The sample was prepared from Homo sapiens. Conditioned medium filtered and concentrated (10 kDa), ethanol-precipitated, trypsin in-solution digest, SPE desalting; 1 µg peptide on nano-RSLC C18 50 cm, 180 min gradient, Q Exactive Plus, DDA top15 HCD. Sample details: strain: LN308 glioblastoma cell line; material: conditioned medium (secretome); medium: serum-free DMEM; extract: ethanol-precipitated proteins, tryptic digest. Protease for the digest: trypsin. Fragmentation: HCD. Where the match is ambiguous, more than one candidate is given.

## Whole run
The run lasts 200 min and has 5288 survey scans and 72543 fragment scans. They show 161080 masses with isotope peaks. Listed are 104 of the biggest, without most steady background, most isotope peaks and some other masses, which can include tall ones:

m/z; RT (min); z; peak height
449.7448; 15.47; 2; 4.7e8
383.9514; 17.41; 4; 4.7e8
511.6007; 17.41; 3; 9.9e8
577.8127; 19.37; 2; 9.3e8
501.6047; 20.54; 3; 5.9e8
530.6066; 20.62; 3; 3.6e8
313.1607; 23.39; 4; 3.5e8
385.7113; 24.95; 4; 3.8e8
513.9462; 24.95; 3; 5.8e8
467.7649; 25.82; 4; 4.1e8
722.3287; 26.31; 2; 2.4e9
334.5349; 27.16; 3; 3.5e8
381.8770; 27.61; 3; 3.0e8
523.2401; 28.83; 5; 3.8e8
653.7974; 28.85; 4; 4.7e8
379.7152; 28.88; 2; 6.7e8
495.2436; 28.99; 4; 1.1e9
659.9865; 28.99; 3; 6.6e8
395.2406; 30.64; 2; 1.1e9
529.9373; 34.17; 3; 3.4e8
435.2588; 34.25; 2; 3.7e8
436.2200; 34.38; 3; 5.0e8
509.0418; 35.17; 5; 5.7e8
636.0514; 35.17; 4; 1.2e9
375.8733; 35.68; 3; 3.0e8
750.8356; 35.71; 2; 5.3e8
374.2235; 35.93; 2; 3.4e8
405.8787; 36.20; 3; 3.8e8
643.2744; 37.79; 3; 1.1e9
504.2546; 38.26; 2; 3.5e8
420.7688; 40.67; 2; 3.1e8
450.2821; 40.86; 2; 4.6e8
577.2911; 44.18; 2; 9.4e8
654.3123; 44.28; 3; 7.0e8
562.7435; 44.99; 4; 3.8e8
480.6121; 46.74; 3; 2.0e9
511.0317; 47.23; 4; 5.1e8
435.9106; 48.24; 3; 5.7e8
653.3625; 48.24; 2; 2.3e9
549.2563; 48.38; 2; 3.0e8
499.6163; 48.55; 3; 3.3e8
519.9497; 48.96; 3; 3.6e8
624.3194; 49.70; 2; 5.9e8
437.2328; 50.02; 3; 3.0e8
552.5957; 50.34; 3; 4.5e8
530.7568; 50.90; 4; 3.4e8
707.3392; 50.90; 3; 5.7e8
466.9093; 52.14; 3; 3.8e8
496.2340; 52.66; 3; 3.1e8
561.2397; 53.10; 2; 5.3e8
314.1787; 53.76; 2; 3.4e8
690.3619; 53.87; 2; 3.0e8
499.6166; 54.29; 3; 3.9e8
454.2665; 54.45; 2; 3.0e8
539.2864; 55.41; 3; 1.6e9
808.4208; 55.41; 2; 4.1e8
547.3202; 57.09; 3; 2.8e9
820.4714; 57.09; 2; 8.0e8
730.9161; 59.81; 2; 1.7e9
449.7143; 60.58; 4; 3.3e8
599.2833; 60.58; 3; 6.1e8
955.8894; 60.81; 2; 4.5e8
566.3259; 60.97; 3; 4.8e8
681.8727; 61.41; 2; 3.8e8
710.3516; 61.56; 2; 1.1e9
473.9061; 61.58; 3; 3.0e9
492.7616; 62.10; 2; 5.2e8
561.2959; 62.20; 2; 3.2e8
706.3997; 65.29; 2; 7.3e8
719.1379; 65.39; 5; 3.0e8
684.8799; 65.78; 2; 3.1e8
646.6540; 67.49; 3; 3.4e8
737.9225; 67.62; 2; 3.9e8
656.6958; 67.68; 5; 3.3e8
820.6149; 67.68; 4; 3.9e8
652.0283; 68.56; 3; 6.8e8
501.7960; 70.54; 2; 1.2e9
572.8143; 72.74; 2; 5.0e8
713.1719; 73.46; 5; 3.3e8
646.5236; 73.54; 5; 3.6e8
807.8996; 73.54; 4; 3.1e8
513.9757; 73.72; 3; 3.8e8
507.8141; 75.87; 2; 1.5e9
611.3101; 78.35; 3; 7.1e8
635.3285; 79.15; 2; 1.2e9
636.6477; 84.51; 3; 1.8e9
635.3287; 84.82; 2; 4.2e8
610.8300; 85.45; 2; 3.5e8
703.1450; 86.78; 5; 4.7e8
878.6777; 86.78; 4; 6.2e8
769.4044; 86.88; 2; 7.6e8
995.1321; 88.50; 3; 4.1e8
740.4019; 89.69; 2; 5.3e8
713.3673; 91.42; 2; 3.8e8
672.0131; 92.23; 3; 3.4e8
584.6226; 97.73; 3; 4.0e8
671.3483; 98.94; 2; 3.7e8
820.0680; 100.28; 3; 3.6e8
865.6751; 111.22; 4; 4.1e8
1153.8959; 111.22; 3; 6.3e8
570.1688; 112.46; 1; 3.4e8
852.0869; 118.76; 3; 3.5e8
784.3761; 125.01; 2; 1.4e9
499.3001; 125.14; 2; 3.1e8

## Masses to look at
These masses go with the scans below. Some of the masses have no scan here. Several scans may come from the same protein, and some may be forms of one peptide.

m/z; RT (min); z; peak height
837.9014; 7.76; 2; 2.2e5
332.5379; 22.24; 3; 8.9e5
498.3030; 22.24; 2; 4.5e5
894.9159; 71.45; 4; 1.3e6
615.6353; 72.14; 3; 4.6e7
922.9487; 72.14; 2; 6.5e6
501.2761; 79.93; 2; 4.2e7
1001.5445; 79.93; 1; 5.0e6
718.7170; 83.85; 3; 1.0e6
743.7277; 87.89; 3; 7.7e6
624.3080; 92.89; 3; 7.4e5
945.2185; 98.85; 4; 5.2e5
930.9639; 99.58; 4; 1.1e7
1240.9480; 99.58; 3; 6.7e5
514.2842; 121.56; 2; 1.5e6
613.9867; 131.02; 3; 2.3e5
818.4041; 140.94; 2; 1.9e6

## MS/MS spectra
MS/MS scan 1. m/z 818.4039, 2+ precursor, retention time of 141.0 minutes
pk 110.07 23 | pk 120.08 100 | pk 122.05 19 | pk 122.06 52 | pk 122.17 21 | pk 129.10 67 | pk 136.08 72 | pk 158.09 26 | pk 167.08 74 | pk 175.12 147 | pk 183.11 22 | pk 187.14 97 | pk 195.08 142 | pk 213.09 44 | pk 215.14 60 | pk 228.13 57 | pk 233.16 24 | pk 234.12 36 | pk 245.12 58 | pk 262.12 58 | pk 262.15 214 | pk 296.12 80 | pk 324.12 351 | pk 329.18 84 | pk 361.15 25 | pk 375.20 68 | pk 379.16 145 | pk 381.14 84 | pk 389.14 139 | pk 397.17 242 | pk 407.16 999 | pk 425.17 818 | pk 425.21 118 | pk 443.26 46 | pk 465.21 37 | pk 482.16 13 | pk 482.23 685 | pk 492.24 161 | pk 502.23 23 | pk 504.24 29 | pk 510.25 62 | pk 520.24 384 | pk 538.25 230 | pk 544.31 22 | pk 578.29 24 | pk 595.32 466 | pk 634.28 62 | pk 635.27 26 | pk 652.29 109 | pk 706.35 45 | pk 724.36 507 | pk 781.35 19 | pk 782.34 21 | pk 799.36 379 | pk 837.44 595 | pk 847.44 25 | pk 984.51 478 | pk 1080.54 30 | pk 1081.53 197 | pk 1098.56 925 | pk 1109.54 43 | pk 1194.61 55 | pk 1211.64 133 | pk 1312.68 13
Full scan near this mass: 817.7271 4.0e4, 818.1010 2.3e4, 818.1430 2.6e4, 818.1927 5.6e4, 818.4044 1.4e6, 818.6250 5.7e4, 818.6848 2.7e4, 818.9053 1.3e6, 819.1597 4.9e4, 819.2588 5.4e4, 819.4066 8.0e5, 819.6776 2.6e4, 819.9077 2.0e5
Best match: SPEQ[-17.0265]LNFEKYLER, probability 0.40
Peak annotations:
mz,ion
175.12,y1 +R
837.44,y6
984.51,y7 +F
1098.56,y8 +N
1211.64,y9 +L
425.17,b4
538.25,b5 +L
652.29,b6 +N
799.36,b7 +F
158.09,y1-NH3
1080.54,y8-H2O
1081.53,y8-NH3
1194.61,y9-NH3
167.08,b2-H2O
296.12,b3-H2O
407.16,b4-H2O
520.24,b5-H2O
634.28,b6-H2O
635.27,b6-NH3
781.35,b7-H2O
397.17,a4
510.25,a5
228.13,internal-LN
234.12,internal-NF-CO
262.12,internal-NF
375.20,internal-LNF
504.24,internal-LNFE
120.08,imm F
136.08,imm Y

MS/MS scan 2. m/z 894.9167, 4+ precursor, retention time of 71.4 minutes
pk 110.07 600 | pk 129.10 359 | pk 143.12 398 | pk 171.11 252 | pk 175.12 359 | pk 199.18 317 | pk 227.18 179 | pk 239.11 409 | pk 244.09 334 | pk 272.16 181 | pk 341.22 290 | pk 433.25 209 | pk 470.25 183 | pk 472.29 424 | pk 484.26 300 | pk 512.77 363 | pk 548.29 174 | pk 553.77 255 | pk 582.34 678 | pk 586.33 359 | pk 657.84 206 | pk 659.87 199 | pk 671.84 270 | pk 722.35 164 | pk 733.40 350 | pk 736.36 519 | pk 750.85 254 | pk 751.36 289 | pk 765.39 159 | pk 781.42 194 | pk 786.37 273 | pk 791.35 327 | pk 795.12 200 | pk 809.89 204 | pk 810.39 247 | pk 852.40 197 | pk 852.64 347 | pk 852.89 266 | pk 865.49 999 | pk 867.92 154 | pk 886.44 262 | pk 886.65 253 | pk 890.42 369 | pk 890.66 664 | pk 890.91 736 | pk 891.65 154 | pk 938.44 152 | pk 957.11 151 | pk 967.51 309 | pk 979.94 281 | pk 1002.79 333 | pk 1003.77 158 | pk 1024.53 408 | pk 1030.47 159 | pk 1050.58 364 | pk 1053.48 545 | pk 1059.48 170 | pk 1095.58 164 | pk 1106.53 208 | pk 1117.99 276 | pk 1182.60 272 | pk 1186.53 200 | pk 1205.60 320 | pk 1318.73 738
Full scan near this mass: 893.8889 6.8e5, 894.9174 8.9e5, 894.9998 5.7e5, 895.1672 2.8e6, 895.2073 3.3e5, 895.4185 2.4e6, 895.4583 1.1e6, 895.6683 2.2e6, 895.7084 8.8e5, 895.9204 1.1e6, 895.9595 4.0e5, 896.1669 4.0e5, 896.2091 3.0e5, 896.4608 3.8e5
Best match: GLTEGLH[+57.0215]GFHVHEFGDNTAGC[+57.0215]TSAGPHFNPLSR, probability 0.40; alternatively GLTEGLHGFH[+57.0215]VHEFGDNTAGC[+57.0215]TSAGPHFNPLSR, probability 0.25
These differ only in where the modification sits.
Peak annotations (best match):
mz,ion
175.12,y1 +R
472.29,y4 +PLS
586.33,y5 +N
733.40,y6 +F
967.51,y8 +PH
484.26,y8²⁺
1024.53,y9 +G
512.77,y9²⁺
1095.58,y10 +A
548.29,y10²⁺
1182.60,y11 +S
750.85,y14²⁺ +GC[+57.0215]T
786.37,y15²⁺ +A
979.94,y19²⁺
1053.48,y20²⁺ +F
1117.99,y21²⁺ +E
1186.53,y22²⁺ +H
791.35,y22³⁺
1002.79,y27³⁺
1059.48,y29³⁺ +GL
852.40,y31⁴⁺ +TE
171.11,b2 +GL
272.16,b3 +T
765.39,b7
1106.53,b10 +GFH
553.77,b10²⁺
1205.60,b11 +V
671.84,b12²⁺ +H
736.36,b13²⁺ +E
809.89,b14²⁺ +F
1030.47,b19-NH3²⁺
143.12,a2
890.42,prec-H2O⁴⁺
890.66,prec-NH3⁴⁺
110.07,imm H
751.36,y14²⁺+i
810.39,b14²⁺+i
890.91,prec-NH3⁴⁺+i

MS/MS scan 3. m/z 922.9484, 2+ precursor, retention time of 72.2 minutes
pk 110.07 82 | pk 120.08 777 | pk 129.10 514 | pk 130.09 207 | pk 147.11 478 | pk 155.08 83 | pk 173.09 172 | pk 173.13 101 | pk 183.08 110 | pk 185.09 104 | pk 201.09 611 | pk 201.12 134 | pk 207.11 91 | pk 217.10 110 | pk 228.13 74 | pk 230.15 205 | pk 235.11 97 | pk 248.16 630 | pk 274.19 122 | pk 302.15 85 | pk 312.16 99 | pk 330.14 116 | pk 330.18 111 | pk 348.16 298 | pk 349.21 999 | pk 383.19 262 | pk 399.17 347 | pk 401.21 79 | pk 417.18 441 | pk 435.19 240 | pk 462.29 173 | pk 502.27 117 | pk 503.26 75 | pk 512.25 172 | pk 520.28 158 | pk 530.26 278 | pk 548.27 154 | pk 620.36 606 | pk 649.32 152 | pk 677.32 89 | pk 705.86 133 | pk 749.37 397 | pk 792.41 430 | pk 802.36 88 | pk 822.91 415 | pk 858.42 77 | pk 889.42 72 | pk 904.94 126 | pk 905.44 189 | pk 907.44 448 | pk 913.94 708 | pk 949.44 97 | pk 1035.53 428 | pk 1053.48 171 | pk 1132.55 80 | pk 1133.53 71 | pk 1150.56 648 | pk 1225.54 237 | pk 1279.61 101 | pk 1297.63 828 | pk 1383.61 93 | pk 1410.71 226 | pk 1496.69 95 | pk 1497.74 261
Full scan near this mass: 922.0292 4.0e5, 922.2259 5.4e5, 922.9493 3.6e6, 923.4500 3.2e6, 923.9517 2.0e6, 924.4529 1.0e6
Best match: EAFSLFDKDGDGTITTK, probability 0.99
Peak annotations:
mz,ion
147.11,y1 +K
248.16,y2 +T
349.21,y3 +T
462.29,y4 +I
620.36,y6 +GT
792.41,y8 +GD
907.44,y9 +D
1035.53,y10 +K
1150.56,y11 +D
1297.63,y12 +F
649.32,y12²⁺
1410.71,y13 +L
705.86,y13²⁺
1497.74,y14 +S
749.37,y14²⁺
822.91,y15²⁺ +F
858.42,y16²⁺ +A
201.09,b2 +EA
348.16,b3 +F
435.19,b4 +S
548.27,b5 +L
1053.48,b9
1225.54,b11 +GD
1383.61,b13 +GT
1496.69,b14 +I
129.10,y1-H2O
130.09,y1-NH3
230.15,y2-H2O
889.42,y9-H2O
1132.55,y11-H2O
1133.53,y11-NH3
1279.61,y12-H2O
183.08,b2-H2O
330.14,b3-H2O
417.18,b4-H2O
530.26,b5-H2O
677.32,b6-H2O
173.09,a2
520.28,a5
913.94,prec-H2O²⁺
173.13,internal-SL-CO
201.12,internal-SL
207.11,internal-FS-CO
217.10,internal-FS-H2O
235.11,internal-FS
120.08,imm F

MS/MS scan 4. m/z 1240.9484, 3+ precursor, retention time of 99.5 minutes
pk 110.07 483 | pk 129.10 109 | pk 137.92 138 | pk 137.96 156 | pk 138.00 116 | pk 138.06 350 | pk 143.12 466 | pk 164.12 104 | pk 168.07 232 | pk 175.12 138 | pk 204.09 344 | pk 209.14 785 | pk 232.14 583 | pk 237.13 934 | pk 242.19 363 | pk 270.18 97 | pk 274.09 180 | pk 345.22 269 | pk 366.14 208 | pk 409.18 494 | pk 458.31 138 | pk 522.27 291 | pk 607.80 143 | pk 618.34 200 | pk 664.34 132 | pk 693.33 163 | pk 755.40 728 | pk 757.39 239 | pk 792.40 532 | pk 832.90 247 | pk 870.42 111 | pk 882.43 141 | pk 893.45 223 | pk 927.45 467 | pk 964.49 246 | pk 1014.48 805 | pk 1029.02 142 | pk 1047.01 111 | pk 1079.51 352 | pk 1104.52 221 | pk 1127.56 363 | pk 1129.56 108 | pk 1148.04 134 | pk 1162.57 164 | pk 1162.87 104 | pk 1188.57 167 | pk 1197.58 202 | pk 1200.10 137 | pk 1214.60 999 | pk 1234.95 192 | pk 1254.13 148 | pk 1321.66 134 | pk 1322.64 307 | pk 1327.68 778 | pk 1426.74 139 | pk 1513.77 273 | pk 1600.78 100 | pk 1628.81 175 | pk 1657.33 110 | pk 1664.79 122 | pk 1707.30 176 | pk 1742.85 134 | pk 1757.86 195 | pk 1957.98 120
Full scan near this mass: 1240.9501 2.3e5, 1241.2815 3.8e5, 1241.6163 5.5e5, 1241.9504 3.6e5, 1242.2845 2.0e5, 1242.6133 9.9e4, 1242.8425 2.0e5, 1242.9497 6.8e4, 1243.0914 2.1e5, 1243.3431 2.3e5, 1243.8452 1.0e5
Best match: HVGDLGNVTADKDGVADVSIEDSVISLSGDHC[+57.0215]IIGR, probability 0.99
Peak annotations:
mz,ion
175.12,y1 +R
232.14,y2 +G
345.22,y3 +I
458.31,y4 +I
618.34,y5 +C[+57.0215]
755.40,y6 +H
870.42,y7 +D
927.45,y8 +G
1014.48,y9 +S
1127.56,y10 +L
1214.60,y11 +S
607.80,y11²⁺
1327.68,y12 +I
664.34,y12²⁺
1426.74,y13 +V
1513.77,y14 +S
757.39,y14²⁺
1628.81,y15 +D
1757.86,y16 +E
1957.98,y18 +SI
1029.02,y19²⁺ +V
1200.10,y23²⁺
1321.66,y25²⁺ +KD
1742.85,y34²⁺
237.13,b2 +HV
409.18,b4 +GD
522.27,b5 +L
693.33,b7 +GN
792.40,b8 +V
893.45,b9 +T
964.49,b10 +A
1079.51,b11 +D
1322.64,b13 +KD
1664.79,b17
832.90,b17²⁺
882.43,b18²⁺ +V
1047.01,b21²⁺ +SIE
1104.52,b22²⁺ +D
1148.04,b23²⁺ +S
1197.58,b24²⁺ +V
1254.13,b25²⁺ +I
1162.57,y22-H2O²⁺
1188.57,b24-H2O²⁺
209.14,a2
1234.95,prec-H2O³⁺
110.07,imm H

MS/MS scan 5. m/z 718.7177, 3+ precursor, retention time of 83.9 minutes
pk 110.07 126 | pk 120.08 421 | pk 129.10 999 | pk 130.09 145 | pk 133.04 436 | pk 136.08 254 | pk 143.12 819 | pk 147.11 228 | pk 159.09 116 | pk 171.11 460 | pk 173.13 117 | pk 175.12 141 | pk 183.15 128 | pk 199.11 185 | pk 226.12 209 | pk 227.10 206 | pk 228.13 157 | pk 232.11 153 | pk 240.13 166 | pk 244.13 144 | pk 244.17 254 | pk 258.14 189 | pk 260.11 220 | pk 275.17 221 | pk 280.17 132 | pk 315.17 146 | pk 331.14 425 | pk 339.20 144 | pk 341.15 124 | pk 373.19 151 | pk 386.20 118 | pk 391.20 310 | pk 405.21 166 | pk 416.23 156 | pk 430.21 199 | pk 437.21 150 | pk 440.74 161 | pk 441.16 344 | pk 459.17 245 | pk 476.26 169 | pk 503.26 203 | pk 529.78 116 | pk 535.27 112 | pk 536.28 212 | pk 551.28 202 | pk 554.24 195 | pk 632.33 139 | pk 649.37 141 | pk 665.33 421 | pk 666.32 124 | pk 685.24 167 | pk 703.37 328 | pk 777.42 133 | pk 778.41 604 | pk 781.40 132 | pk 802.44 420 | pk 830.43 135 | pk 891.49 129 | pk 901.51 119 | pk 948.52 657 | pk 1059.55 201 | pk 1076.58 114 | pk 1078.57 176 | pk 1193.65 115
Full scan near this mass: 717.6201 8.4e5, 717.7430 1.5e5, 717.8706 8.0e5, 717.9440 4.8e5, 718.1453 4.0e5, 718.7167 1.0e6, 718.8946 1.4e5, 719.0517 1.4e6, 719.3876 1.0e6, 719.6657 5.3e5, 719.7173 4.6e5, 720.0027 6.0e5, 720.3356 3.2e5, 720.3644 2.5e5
Best match: AVC[+57.0215]VLKGD[-18.0106]GPVQGIINFEQK, probability 0.75
Peak annotations:
mz,ion
147.11,y1 +K
275.17,y2 +Q
551.28,y4 +FE
665.33,y5 +N
778.41,y6 +I
891.49,y7 +I
948.52,y8 +G
1076.58,y9 +Q
171.11,b2 +AV
331.14,b3 +C[+57.0215]
430.21,b4 +V
1078.57,b11
632.33,b13²⁺ +QG
802.44,b16²⁺ +IIN
129.10,y1-H2O
130.09,y1-NH3
258.14,y2-NH3
386.20,y3-H2O
1059.55,y9-NH3
529.78,y9-H2O²⁺
143.12,a2
228.13,internal-VQ
232.11,internal-VC[+57.0215]-CO
260.11,internal-VC[+57.0215]
373.19,internal-C[+57.0215]VL
120.08,imm F
133.04,imm C(cam)

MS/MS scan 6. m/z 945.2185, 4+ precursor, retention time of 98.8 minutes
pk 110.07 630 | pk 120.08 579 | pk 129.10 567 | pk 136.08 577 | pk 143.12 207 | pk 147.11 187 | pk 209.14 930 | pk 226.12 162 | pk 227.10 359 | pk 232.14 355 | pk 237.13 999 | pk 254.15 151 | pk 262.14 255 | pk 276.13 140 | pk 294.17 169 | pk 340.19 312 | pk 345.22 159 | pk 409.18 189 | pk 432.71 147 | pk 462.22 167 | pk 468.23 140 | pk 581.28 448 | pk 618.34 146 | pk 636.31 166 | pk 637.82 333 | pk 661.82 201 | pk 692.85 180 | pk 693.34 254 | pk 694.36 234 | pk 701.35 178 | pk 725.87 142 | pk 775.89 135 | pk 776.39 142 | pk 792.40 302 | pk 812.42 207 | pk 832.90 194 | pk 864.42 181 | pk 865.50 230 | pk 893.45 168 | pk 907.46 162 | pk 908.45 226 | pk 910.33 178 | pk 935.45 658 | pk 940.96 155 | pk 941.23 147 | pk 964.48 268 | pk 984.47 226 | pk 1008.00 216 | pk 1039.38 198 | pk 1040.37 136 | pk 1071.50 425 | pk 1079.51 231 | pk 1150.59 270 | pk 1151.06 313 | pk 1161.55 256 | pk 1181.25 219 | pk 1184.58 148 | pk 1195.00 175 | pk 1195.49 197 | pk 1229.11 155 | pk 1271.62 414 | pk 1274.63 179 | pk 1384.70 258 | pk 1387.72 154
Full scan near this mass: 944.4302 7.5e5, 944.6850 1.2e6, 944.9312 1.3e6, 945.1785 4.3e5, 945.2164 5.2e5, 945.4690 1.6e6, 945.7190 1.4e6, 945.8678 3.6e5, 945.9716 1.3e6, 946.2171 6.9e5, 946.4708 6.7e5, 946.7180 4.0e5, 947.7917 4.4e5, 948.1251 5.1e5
Compared with scan 4, this peptide measures about 57.02 Da heavier. Shared peaks include scan 4's b8, b9, b10, b11, b17²⁺, y2, y3 and y5. Shifted by that mass: scan 4's y6 to 812.42, y8 to 984.47, y9 to 1071.50, y10 to 1184.58, y11 to 1271.62.
Best match: HVGDLGNVTADKDGVADVSIEDSVISLSGDH[+57.0215]C[+57.0215]IIGR, probability 0.90
Peak annotations:
mz,ion
232.14,y2 +GR
345.22,y3 +I
618.34,y5 +C[+57.0215]I
812.42,y6 +H[+57.0215]
984.47,y8 +GD
1071.50,y9 +S
1184.58,y10 +L
1271.62,y11 +S
636.31,y11²⁺
1384.70,y12 +I
692.85,y12²⁺
1008.00,y18²⁺
1181.25,y34³⁺
237.13,b2 +HV
409.18,b4 +GD
792.40,b8
893.45,b9 +T
964.48,b10 +A
1079.51,b11 +D
661.82,b13²⁺ +KD
832.90,b17²⁺
209.14,a2
940.96,prec-NH3⁴⁺
110.07,imm H

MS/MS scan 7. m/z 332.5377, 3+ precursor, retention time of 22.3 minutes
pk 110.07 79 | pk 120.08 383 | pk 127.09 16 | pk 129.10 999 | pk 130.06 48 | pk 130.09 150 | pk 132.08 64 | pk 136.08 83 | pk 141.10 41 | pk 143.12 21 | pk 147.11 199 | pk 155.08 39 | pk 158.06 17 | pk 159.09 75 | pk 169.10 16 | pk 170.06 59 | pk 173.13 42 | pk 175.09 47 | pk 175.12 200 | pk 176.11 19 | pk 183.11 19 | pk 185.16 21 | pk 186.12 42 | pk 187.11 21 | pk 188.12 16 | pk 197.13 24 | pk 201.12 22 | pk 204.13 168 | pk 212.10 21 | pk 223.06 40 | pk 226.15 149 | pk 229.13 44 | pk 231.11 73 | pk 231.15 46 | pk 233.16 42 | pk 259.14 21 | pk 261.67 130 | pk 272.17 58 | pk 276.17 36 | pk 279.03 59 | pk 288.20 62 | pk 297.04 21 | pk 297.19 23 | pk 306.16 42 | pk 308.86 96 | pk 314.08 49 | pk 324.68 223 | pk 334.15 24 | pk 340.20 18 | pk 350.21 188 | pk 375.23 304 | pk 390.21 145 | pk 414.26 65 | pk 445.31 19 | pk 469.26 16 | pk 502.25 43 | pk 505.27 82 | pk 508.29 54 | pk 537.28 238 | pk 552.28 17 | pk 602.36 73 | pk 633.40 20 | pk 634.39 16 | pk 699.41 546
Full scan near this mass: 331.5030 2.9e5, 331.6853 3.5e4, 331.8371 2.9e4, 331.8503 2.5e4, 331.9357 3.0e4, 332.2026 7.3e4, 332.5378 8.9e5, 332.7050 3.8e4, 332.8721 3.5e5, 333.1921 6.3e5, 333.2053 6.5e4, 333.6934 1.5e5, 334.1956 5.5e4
Best match: APKPGGLSLR, probability 0.99
Peak annotations:
mz,ion
175.12,y1 +R
288.20,y2 +L
375.23,y3 +S
188.12,y3²⁺
602.36,y6 +GGL
699.41,y7 +P
350.21,y7²⁺
414.26,y8²⁺ +K
308.86,y9³⁺ +P
169.10,b2 +AP
297.19,b3 +K
508.29,b6 +PGG
141.10,a2
212.10,internal-PGG
340.20,internal-KPGG

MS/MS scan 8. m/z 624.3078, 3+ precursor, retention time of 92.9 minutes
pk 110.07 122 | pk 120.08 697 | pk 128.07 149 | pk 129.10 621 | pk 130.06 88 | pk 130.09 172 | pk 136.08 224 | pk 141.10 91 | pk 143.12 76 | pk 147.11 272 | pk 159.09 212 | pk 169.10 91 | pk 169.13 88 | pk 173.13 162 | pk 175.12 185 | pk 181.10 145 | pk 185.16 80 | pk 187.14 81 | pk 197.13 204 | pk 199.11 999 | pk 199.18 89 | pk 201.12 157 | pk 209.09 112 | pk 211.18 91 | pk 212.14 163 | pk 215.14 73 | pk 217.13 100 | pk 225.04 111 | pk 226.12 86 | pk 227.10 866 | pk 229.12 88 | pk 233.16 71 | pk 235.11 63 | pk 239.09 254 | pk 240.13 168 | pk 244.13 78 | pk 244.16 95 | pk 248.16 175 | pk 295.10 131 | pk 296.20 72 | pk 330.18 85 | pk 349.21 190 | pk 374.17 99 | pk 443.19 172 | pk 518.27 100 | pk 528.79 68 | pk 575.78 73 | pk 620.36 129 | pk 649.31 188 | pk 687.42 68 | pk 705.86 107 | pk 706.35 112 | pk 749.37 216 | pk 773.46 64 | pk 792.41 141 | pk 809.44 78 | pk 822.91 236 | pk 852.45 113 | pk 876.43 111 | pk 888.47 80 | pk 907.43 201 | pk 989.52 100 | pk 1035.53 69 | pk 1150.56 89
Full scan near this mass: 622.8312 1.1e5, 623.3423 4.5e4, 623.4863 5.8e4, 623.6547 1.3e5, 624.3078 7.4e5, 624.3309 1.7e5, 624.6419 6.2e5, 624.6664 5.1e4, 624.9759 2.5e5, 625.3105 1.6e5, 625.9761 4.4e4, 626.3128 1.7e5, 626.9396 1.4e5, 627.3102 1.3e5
Relative to scan 3, the neutral mass is about 26.02 Da heavier. The peaks in common include scan 3's y8, y9, y10, y11, y12²⁺, y13²⁺, y14²⁺ and y15²⁺. Moved by the same mass: scan 3's b2 to 227.10, b3 to 374.17.
Best match: [+26.0157]-EAFSLFDKDGDGTITTK, probability 0.85
Peak annotations:
mz,ion
147.11,y1 +K
248.16,y2 +T
349.21,y3 +T
620.36,y6 +GTI
792.41,y8 +GD
907.43,y9 +D
1035.53,y10 +K
518.27,y10²⁺
1150.56,y11 +D
575.78,y11²⁺
649.31,y12²⁺ +F
705.86,y13²⁺ +L
749.37,y14²⁺ +S
822.91,y15²⁺ +F
227.10,b2 +[+26.0157]-EA
374.17,b3 +F
129.10,y1-H2O
130.09,y1-NH3
209.09,b2-H2O
443.19,b4-H2O
128.07,a1
199.11,a2
173.13,internal-SL-CO
187.14,internal-TI-CO
197.13,internal-TI-H2O
201.12,internal-SL
215.14,internal-TI
235.11,internal-FS
244.13,internal-DK
120.08,imm F

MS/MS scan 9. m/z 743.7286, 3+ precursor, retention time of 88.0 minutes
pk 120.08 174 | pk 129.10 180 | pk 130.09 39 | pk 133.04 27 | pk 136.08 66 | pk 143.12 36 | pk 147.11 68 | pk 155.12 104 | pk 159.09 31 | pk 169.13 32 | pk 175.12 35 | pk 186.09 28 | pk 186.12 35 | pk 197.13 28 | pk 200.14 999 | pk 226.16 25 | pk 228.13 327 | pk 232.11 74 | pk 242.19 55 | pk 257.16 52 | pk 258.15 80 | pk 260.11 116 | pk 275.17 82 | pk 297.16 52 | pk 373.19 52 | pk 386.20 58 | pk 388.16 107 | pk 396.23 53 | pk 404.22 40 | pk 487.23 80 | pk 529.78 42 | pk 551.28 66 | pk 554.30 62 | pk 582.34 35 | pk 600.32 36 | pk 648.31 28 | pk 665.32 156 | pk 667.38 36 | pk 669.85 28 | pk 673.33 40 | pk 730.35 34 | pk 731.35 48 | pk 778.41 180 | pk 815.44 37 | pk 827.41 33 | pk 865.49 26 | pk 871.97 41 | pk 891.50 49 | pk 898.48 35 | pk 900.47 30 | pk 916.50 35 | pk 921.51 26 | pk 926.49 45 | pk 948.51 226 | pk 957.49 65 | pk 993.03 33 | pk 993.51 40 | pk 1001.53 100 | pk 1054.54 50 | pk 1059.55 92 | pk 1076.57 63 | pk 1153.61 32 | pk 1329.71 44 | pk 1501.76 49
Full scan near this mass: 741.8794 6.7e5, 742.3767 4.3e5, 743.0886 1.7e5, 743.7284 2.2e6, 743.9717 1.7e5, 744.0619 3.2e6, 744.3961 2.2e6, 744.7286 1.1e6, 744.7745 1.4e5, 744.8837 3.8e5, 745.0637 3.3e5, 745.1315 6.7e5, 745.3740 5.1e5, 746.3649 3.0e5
Best match: [+57.0215]-AVC[+57.0215]VLKGDGPVQGIINFEQK, probability 0.65
Peak annotations:
mz,ion
147.11,y1 +K
275.17,y2 +Q
404.22,y3 +E
551.28,y4 +F
665.32,y5 +N
778.41,y6 +I
891.50,y7 +I
948.51,y8 +G
1076.57,y9 +Q
1329.71,y12 +GPV
1501.76,y14 +GD
815.44,y15²⁺ +K
871.97,y16²⁺ +L
921.51,y17²⁺ +V
1001.53,y18²⁺ +C[+57.0215]
228.13,b2 +[+57.0215]-AV
388.16,b3 +C[+57.0215]
487.23,b4 +V
600.32,b5 +L
900.47,b8 +KGD
957.49,b9 +G
1054.54,b10 +P
1153.61,b11 +V
129.10,y1-H2O
130.09,y1-NH3
257.16,y2-H2O
258.15,y2-NH3
386.20,y3-H2O
648.31,y5-NH3
1059.55,y9-NH3
529.78,y9-H2O²⁺
200.14,a2
169.13,internal-PV-CO
186.09,internal-QG
186.12,internal-KG
197.13,internal-PV
232.11,internal-VC[+57.0215]-CO
242.19,internal-LK
260.11,internal-VC[+57.0215]
373.19,internal-C[+57.0215]VL
120.08,imm F
133.04,imm C(cam)

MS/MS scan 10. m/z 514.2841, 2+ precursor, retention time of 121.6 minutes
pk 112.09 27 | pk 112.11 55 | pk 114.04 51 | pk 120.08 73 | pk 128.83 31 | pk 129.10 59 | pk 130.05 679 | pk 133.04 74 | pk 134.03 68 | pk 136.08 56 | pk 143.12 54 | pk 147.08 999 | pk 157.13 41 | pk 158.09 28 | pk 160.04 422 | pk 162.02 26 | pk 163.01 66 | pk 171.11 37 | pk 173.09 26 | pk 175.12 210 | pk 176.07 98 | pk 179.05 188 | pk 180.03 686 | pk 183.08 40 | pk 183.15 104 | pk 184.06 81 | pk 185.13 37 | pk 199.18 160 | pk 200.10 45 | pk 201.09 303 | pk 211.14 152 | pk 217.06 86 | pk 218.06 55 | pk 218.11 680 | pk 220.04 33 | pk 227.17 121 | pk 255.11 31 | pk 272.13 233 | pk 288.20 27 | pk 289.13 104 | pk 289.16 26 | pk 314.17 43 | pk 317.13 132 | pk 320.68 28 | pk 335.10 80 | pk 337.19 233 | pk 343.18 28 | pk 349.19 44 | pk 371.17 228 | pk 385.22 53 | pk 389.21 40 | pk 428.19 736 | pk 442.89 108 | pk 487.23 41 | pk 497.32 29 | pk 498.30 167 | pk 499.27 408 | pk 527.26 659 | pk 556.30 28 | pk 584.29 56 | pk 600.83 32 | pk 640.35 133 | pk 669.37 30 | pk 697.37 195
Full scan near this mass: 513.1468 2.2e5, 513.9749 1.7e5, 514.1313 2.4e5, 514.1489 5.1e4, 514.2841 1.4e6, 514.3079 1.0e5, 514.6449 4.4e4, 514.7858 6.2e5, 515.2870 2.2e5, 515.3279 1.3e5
Best match: [+26.0157]-LAC[+57.0215]GVIGIAQ, probability 0.90
Peak annotations:
mz,ion
147.08,y1 +Q
218.11,y2 +A
211.14,b2 +[+26.0157]-LA
371.17,b3 +C[+57.0215]
428.19,b4 +G
527.26,b5 +V
640.35,b6 +I
697.37,b7 +G
130.05,y1-NH3
200.10,y2-H2O
201.09,y2-NH3
314.17,y3-NH3
112.11,a1
183.15,a2
343.18,a3
499.27,a5
669.37,a7
143.12,internal-IG-CO
157.13,internal-IA-CO
171.11,internal-IG
185.13,internal-IA
218.06,internal-C[+57.0215]G
317.13,internal-C[+57.0215]GV
133.04,imm C(cam)

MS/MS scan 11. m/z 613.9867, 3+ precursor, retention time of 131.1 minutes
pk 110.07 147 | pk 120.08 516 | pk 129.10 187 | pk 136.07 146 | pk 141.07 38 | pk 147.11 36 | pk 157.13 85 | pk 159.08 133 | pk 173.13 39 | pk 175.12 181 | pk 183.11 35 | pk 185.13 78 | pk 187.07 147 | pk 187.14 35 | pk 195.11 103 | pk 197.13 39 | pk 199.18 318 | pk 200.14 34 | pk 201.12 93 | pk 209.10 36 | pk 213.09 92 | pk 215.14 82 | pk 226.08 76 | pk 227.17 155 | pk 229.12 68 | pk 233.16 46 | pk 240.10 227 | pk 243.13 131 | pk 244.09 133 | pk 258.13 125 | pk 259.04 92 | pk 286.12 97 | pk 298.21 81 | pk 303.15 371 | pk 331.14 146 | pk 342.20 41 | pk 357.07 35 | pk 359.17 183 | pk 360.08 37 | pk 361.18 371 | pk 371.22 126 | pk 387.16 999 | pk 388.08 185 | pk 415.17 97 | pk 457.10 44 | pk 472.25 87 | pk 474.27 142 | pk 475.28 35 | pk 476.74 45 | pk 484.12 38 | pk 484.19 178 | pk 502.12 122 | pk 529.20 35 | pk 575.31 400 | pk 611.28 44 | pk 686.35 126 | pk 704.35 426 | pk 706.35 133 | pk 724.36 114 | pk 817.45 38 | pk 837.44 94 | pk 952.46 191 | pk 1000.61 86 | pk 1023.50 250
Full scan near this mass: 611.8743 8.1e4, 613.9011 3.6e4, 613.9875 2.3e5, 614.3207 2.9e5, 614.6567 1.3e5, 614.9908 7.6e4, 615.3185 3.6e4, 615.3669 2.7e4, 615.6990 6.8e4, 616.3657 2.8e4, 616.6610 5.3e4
Best match: DASVHTLLDALETLGER, probability 0.99
Peak annotations:
mz,ion
175.12,y1 +R
361.18,y3 +GE
474.27,y4 +L
575.31,y5 +T
704.35,y6 +E
817.45,y7 +L
187.07,b2 +DA
611.28,b6
724.36,b7 +L
837.44,b8 +L
952.46,b9 +D
476.74,b9²⁺
1023.50,b10 +A
686.35,y6-H2O
706.35,b7-H2O
159.08,a2
342.20,internal-LLD
110.07,imm H

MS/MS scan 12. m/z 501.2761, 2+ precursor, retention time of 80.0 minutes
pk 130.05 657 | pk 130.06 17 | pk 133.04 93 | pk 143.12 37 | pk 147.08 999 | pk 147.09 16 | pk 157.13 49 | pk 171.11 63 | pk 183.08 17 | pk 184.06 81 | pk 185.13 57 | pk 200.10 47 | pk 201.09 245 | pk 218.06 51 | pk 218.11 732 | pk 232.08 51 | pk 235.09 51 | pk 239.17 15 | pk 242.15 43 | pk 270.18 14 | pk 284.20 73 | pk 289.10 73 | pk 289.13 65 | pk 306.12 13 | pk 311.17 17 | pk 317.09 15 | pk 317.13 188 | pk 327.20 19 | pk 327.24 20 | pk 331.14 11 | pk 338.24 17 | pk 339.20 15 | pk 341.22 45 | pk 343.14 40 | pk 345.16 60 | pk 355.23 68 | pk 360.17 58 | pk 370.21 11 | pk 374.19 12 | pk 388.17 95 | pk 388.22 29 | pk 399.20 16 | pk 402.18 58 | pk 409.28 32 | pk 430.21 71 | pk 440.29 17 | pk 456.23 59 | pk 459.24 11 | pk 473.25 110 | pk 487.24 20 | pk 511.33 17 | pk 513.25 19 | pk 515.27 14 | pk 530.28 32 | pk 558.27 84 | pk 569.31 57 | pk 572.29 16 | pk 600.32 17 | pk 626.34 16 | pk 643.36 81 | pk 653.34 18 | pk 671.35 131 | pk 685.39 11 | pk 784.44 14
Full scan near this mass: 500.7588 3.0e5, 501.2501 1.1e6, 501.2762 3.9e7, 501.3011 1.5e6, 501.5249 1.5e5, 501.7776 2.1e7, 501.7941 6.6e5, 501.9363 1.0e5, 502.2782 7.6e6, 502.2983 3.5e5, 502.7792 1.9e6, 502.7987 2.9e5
Against scan 10, this peptide measures about 26.02 Da lighter. Recurring here: that scan's y1 and y2. Shifted by that mass: that scan's b2 to 185.13, b3 to 345.16, b4 to 402.18, b7 to 671.35.
Best match: LAC[+57.0215]GVIGIAQ, probability 0.99
Peak annotations:
mz,ion
147.08,y1 +Q
218.11,y2 +A
388.22,y4 +GI
185.13,b2 +LA
345.16,b3 +C[+57.0215]
402.18,b4 +G
671.35,b7 +VIG
784.44,b8 +I
130.05,y1-NH3
200.10,y2-H2O
201.09,y2-NH3
370.21,y4-H2O
653.34,b7-H2O
157.13,a2
374.19,a4
643.36,a7
143.12,internal-IG-CO
171.11,internal-IG
218.06,internal-C[+57.0215]G
232.08,internal-AC[+57.0215]
242.15,internal-GIA
270.18,internal-GVI
284.20,internal-IGI
289.10,internal-AC[+57.0215]G
317.13,internal-C[+57.0215]GV
327.20,internal-GVIG
355.23,internal-IGIA
388.17,internal-AC[+57.0215]GV
430.21,internal-C[+57.0215]GVI
133.04,imm C(cam)

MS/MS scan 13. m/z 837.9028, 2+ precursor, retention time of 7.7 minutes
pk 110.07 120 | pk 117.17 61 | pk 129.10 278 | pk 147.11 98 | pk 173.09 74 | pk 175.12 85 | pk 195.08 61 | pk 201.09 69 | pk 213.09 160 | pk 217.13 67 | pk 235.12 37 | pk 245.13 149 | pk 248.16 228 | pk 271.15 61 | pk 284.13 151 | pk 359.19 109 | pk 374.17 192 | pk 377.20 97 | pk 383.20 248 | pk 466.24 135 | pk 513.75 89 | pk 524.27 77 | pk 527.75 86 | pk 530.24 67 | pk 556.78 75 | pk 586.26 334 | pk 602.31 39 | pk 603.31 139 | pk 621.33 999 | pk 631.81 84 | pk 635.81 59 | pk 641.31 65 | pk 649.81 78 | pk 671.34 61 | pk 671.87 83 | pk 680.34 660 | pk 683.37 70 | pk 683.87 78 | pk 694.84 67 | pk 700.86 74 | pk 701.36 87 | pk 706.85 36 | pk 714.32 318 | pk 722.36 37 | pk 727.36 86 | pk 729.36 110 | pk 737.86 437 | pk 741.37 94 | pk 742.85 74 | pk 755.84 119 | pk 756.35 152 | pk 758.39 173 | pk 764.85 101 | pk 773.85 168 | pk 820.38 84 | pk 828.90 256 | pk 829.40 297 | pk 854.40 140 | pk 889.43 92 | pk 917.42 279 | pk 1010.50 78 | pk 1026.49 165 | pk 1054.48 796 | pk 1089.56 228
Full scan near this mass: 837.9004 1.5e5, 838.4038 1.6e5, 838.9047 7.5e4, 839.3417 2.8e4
Best match: none found

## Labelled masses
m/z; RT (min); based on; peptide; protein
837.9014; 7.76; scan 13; unknown; -
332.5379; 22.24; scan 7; APKPGGLSLR; CHST14
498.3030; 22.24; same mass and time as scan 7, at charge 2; APKPGGLSLR; CHST14
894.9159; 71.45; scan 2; GLTEGLH[+57.0215]GFHVHEFGDNTAGC[+57.0215]TSAGPHFNPLSR (only a guess); SOD1, if the peptide is right
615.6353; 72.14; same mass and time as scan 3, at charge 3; EAFSLFDKDGDGTITTK; CALM1
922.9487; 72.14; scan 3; EAFSLFDKDGDGTITTK; CALM1
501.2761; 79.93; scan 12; LAC[+57.0215]GVIGIAQ; SOD1
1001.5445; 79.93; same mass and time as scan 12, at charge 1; LAC[+57.0215]GVIGIAQ; SOD1
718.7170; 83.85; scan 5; AVC[+57.0215]VLKGD[-18.0106]GPVQGIINFEQK (uncertain); SOD1, if the peptide is right
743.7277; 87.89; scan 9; [+57.0215]-AVC[+57.0215]VLKGDGPVQGIINFEQK (uncertain); SOD1, if the peptide is right
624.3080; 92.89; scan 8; [+26.0157]-EAFSLFDKDGDGTITTK; CALM1
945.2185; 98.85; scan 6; HVGDLGNVTADKDGVADVSIEDSVISLSGDH[+57.0215]C[+57.0215]IIGR; SOD1
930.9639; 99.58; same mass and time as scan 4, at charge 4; HVGDLGNVTADKDGVADVSIEDSVISLSGDHC[+57.0215]IIGR; SOD1
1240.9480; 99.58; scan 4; HVGDLGNVTADKDGVADVSIEDSVISLSGDHC[+57.0215]IIGR; SOD1
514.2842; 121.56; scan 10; [+26.0157]-LAC[+57.0215]GVIGIAQ; SOD1
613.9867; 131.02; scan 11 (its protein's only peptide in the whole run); DASVHTLLDALETLGER; TNFRSF10B (rests on one peptide)
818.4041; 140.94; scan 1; SPEQ[-17.0265]LNFEKYLER (only a guess); -

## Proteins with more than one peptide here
- Scans 4, 6, 10 and 12: 2 peptides of Superoxide dismutase [Cu-Zn] (SOD1, P00441). These scans cover residues 81-116 and 145-154 of its 154 residues. Scans 2, 5 and 9 may belong here too.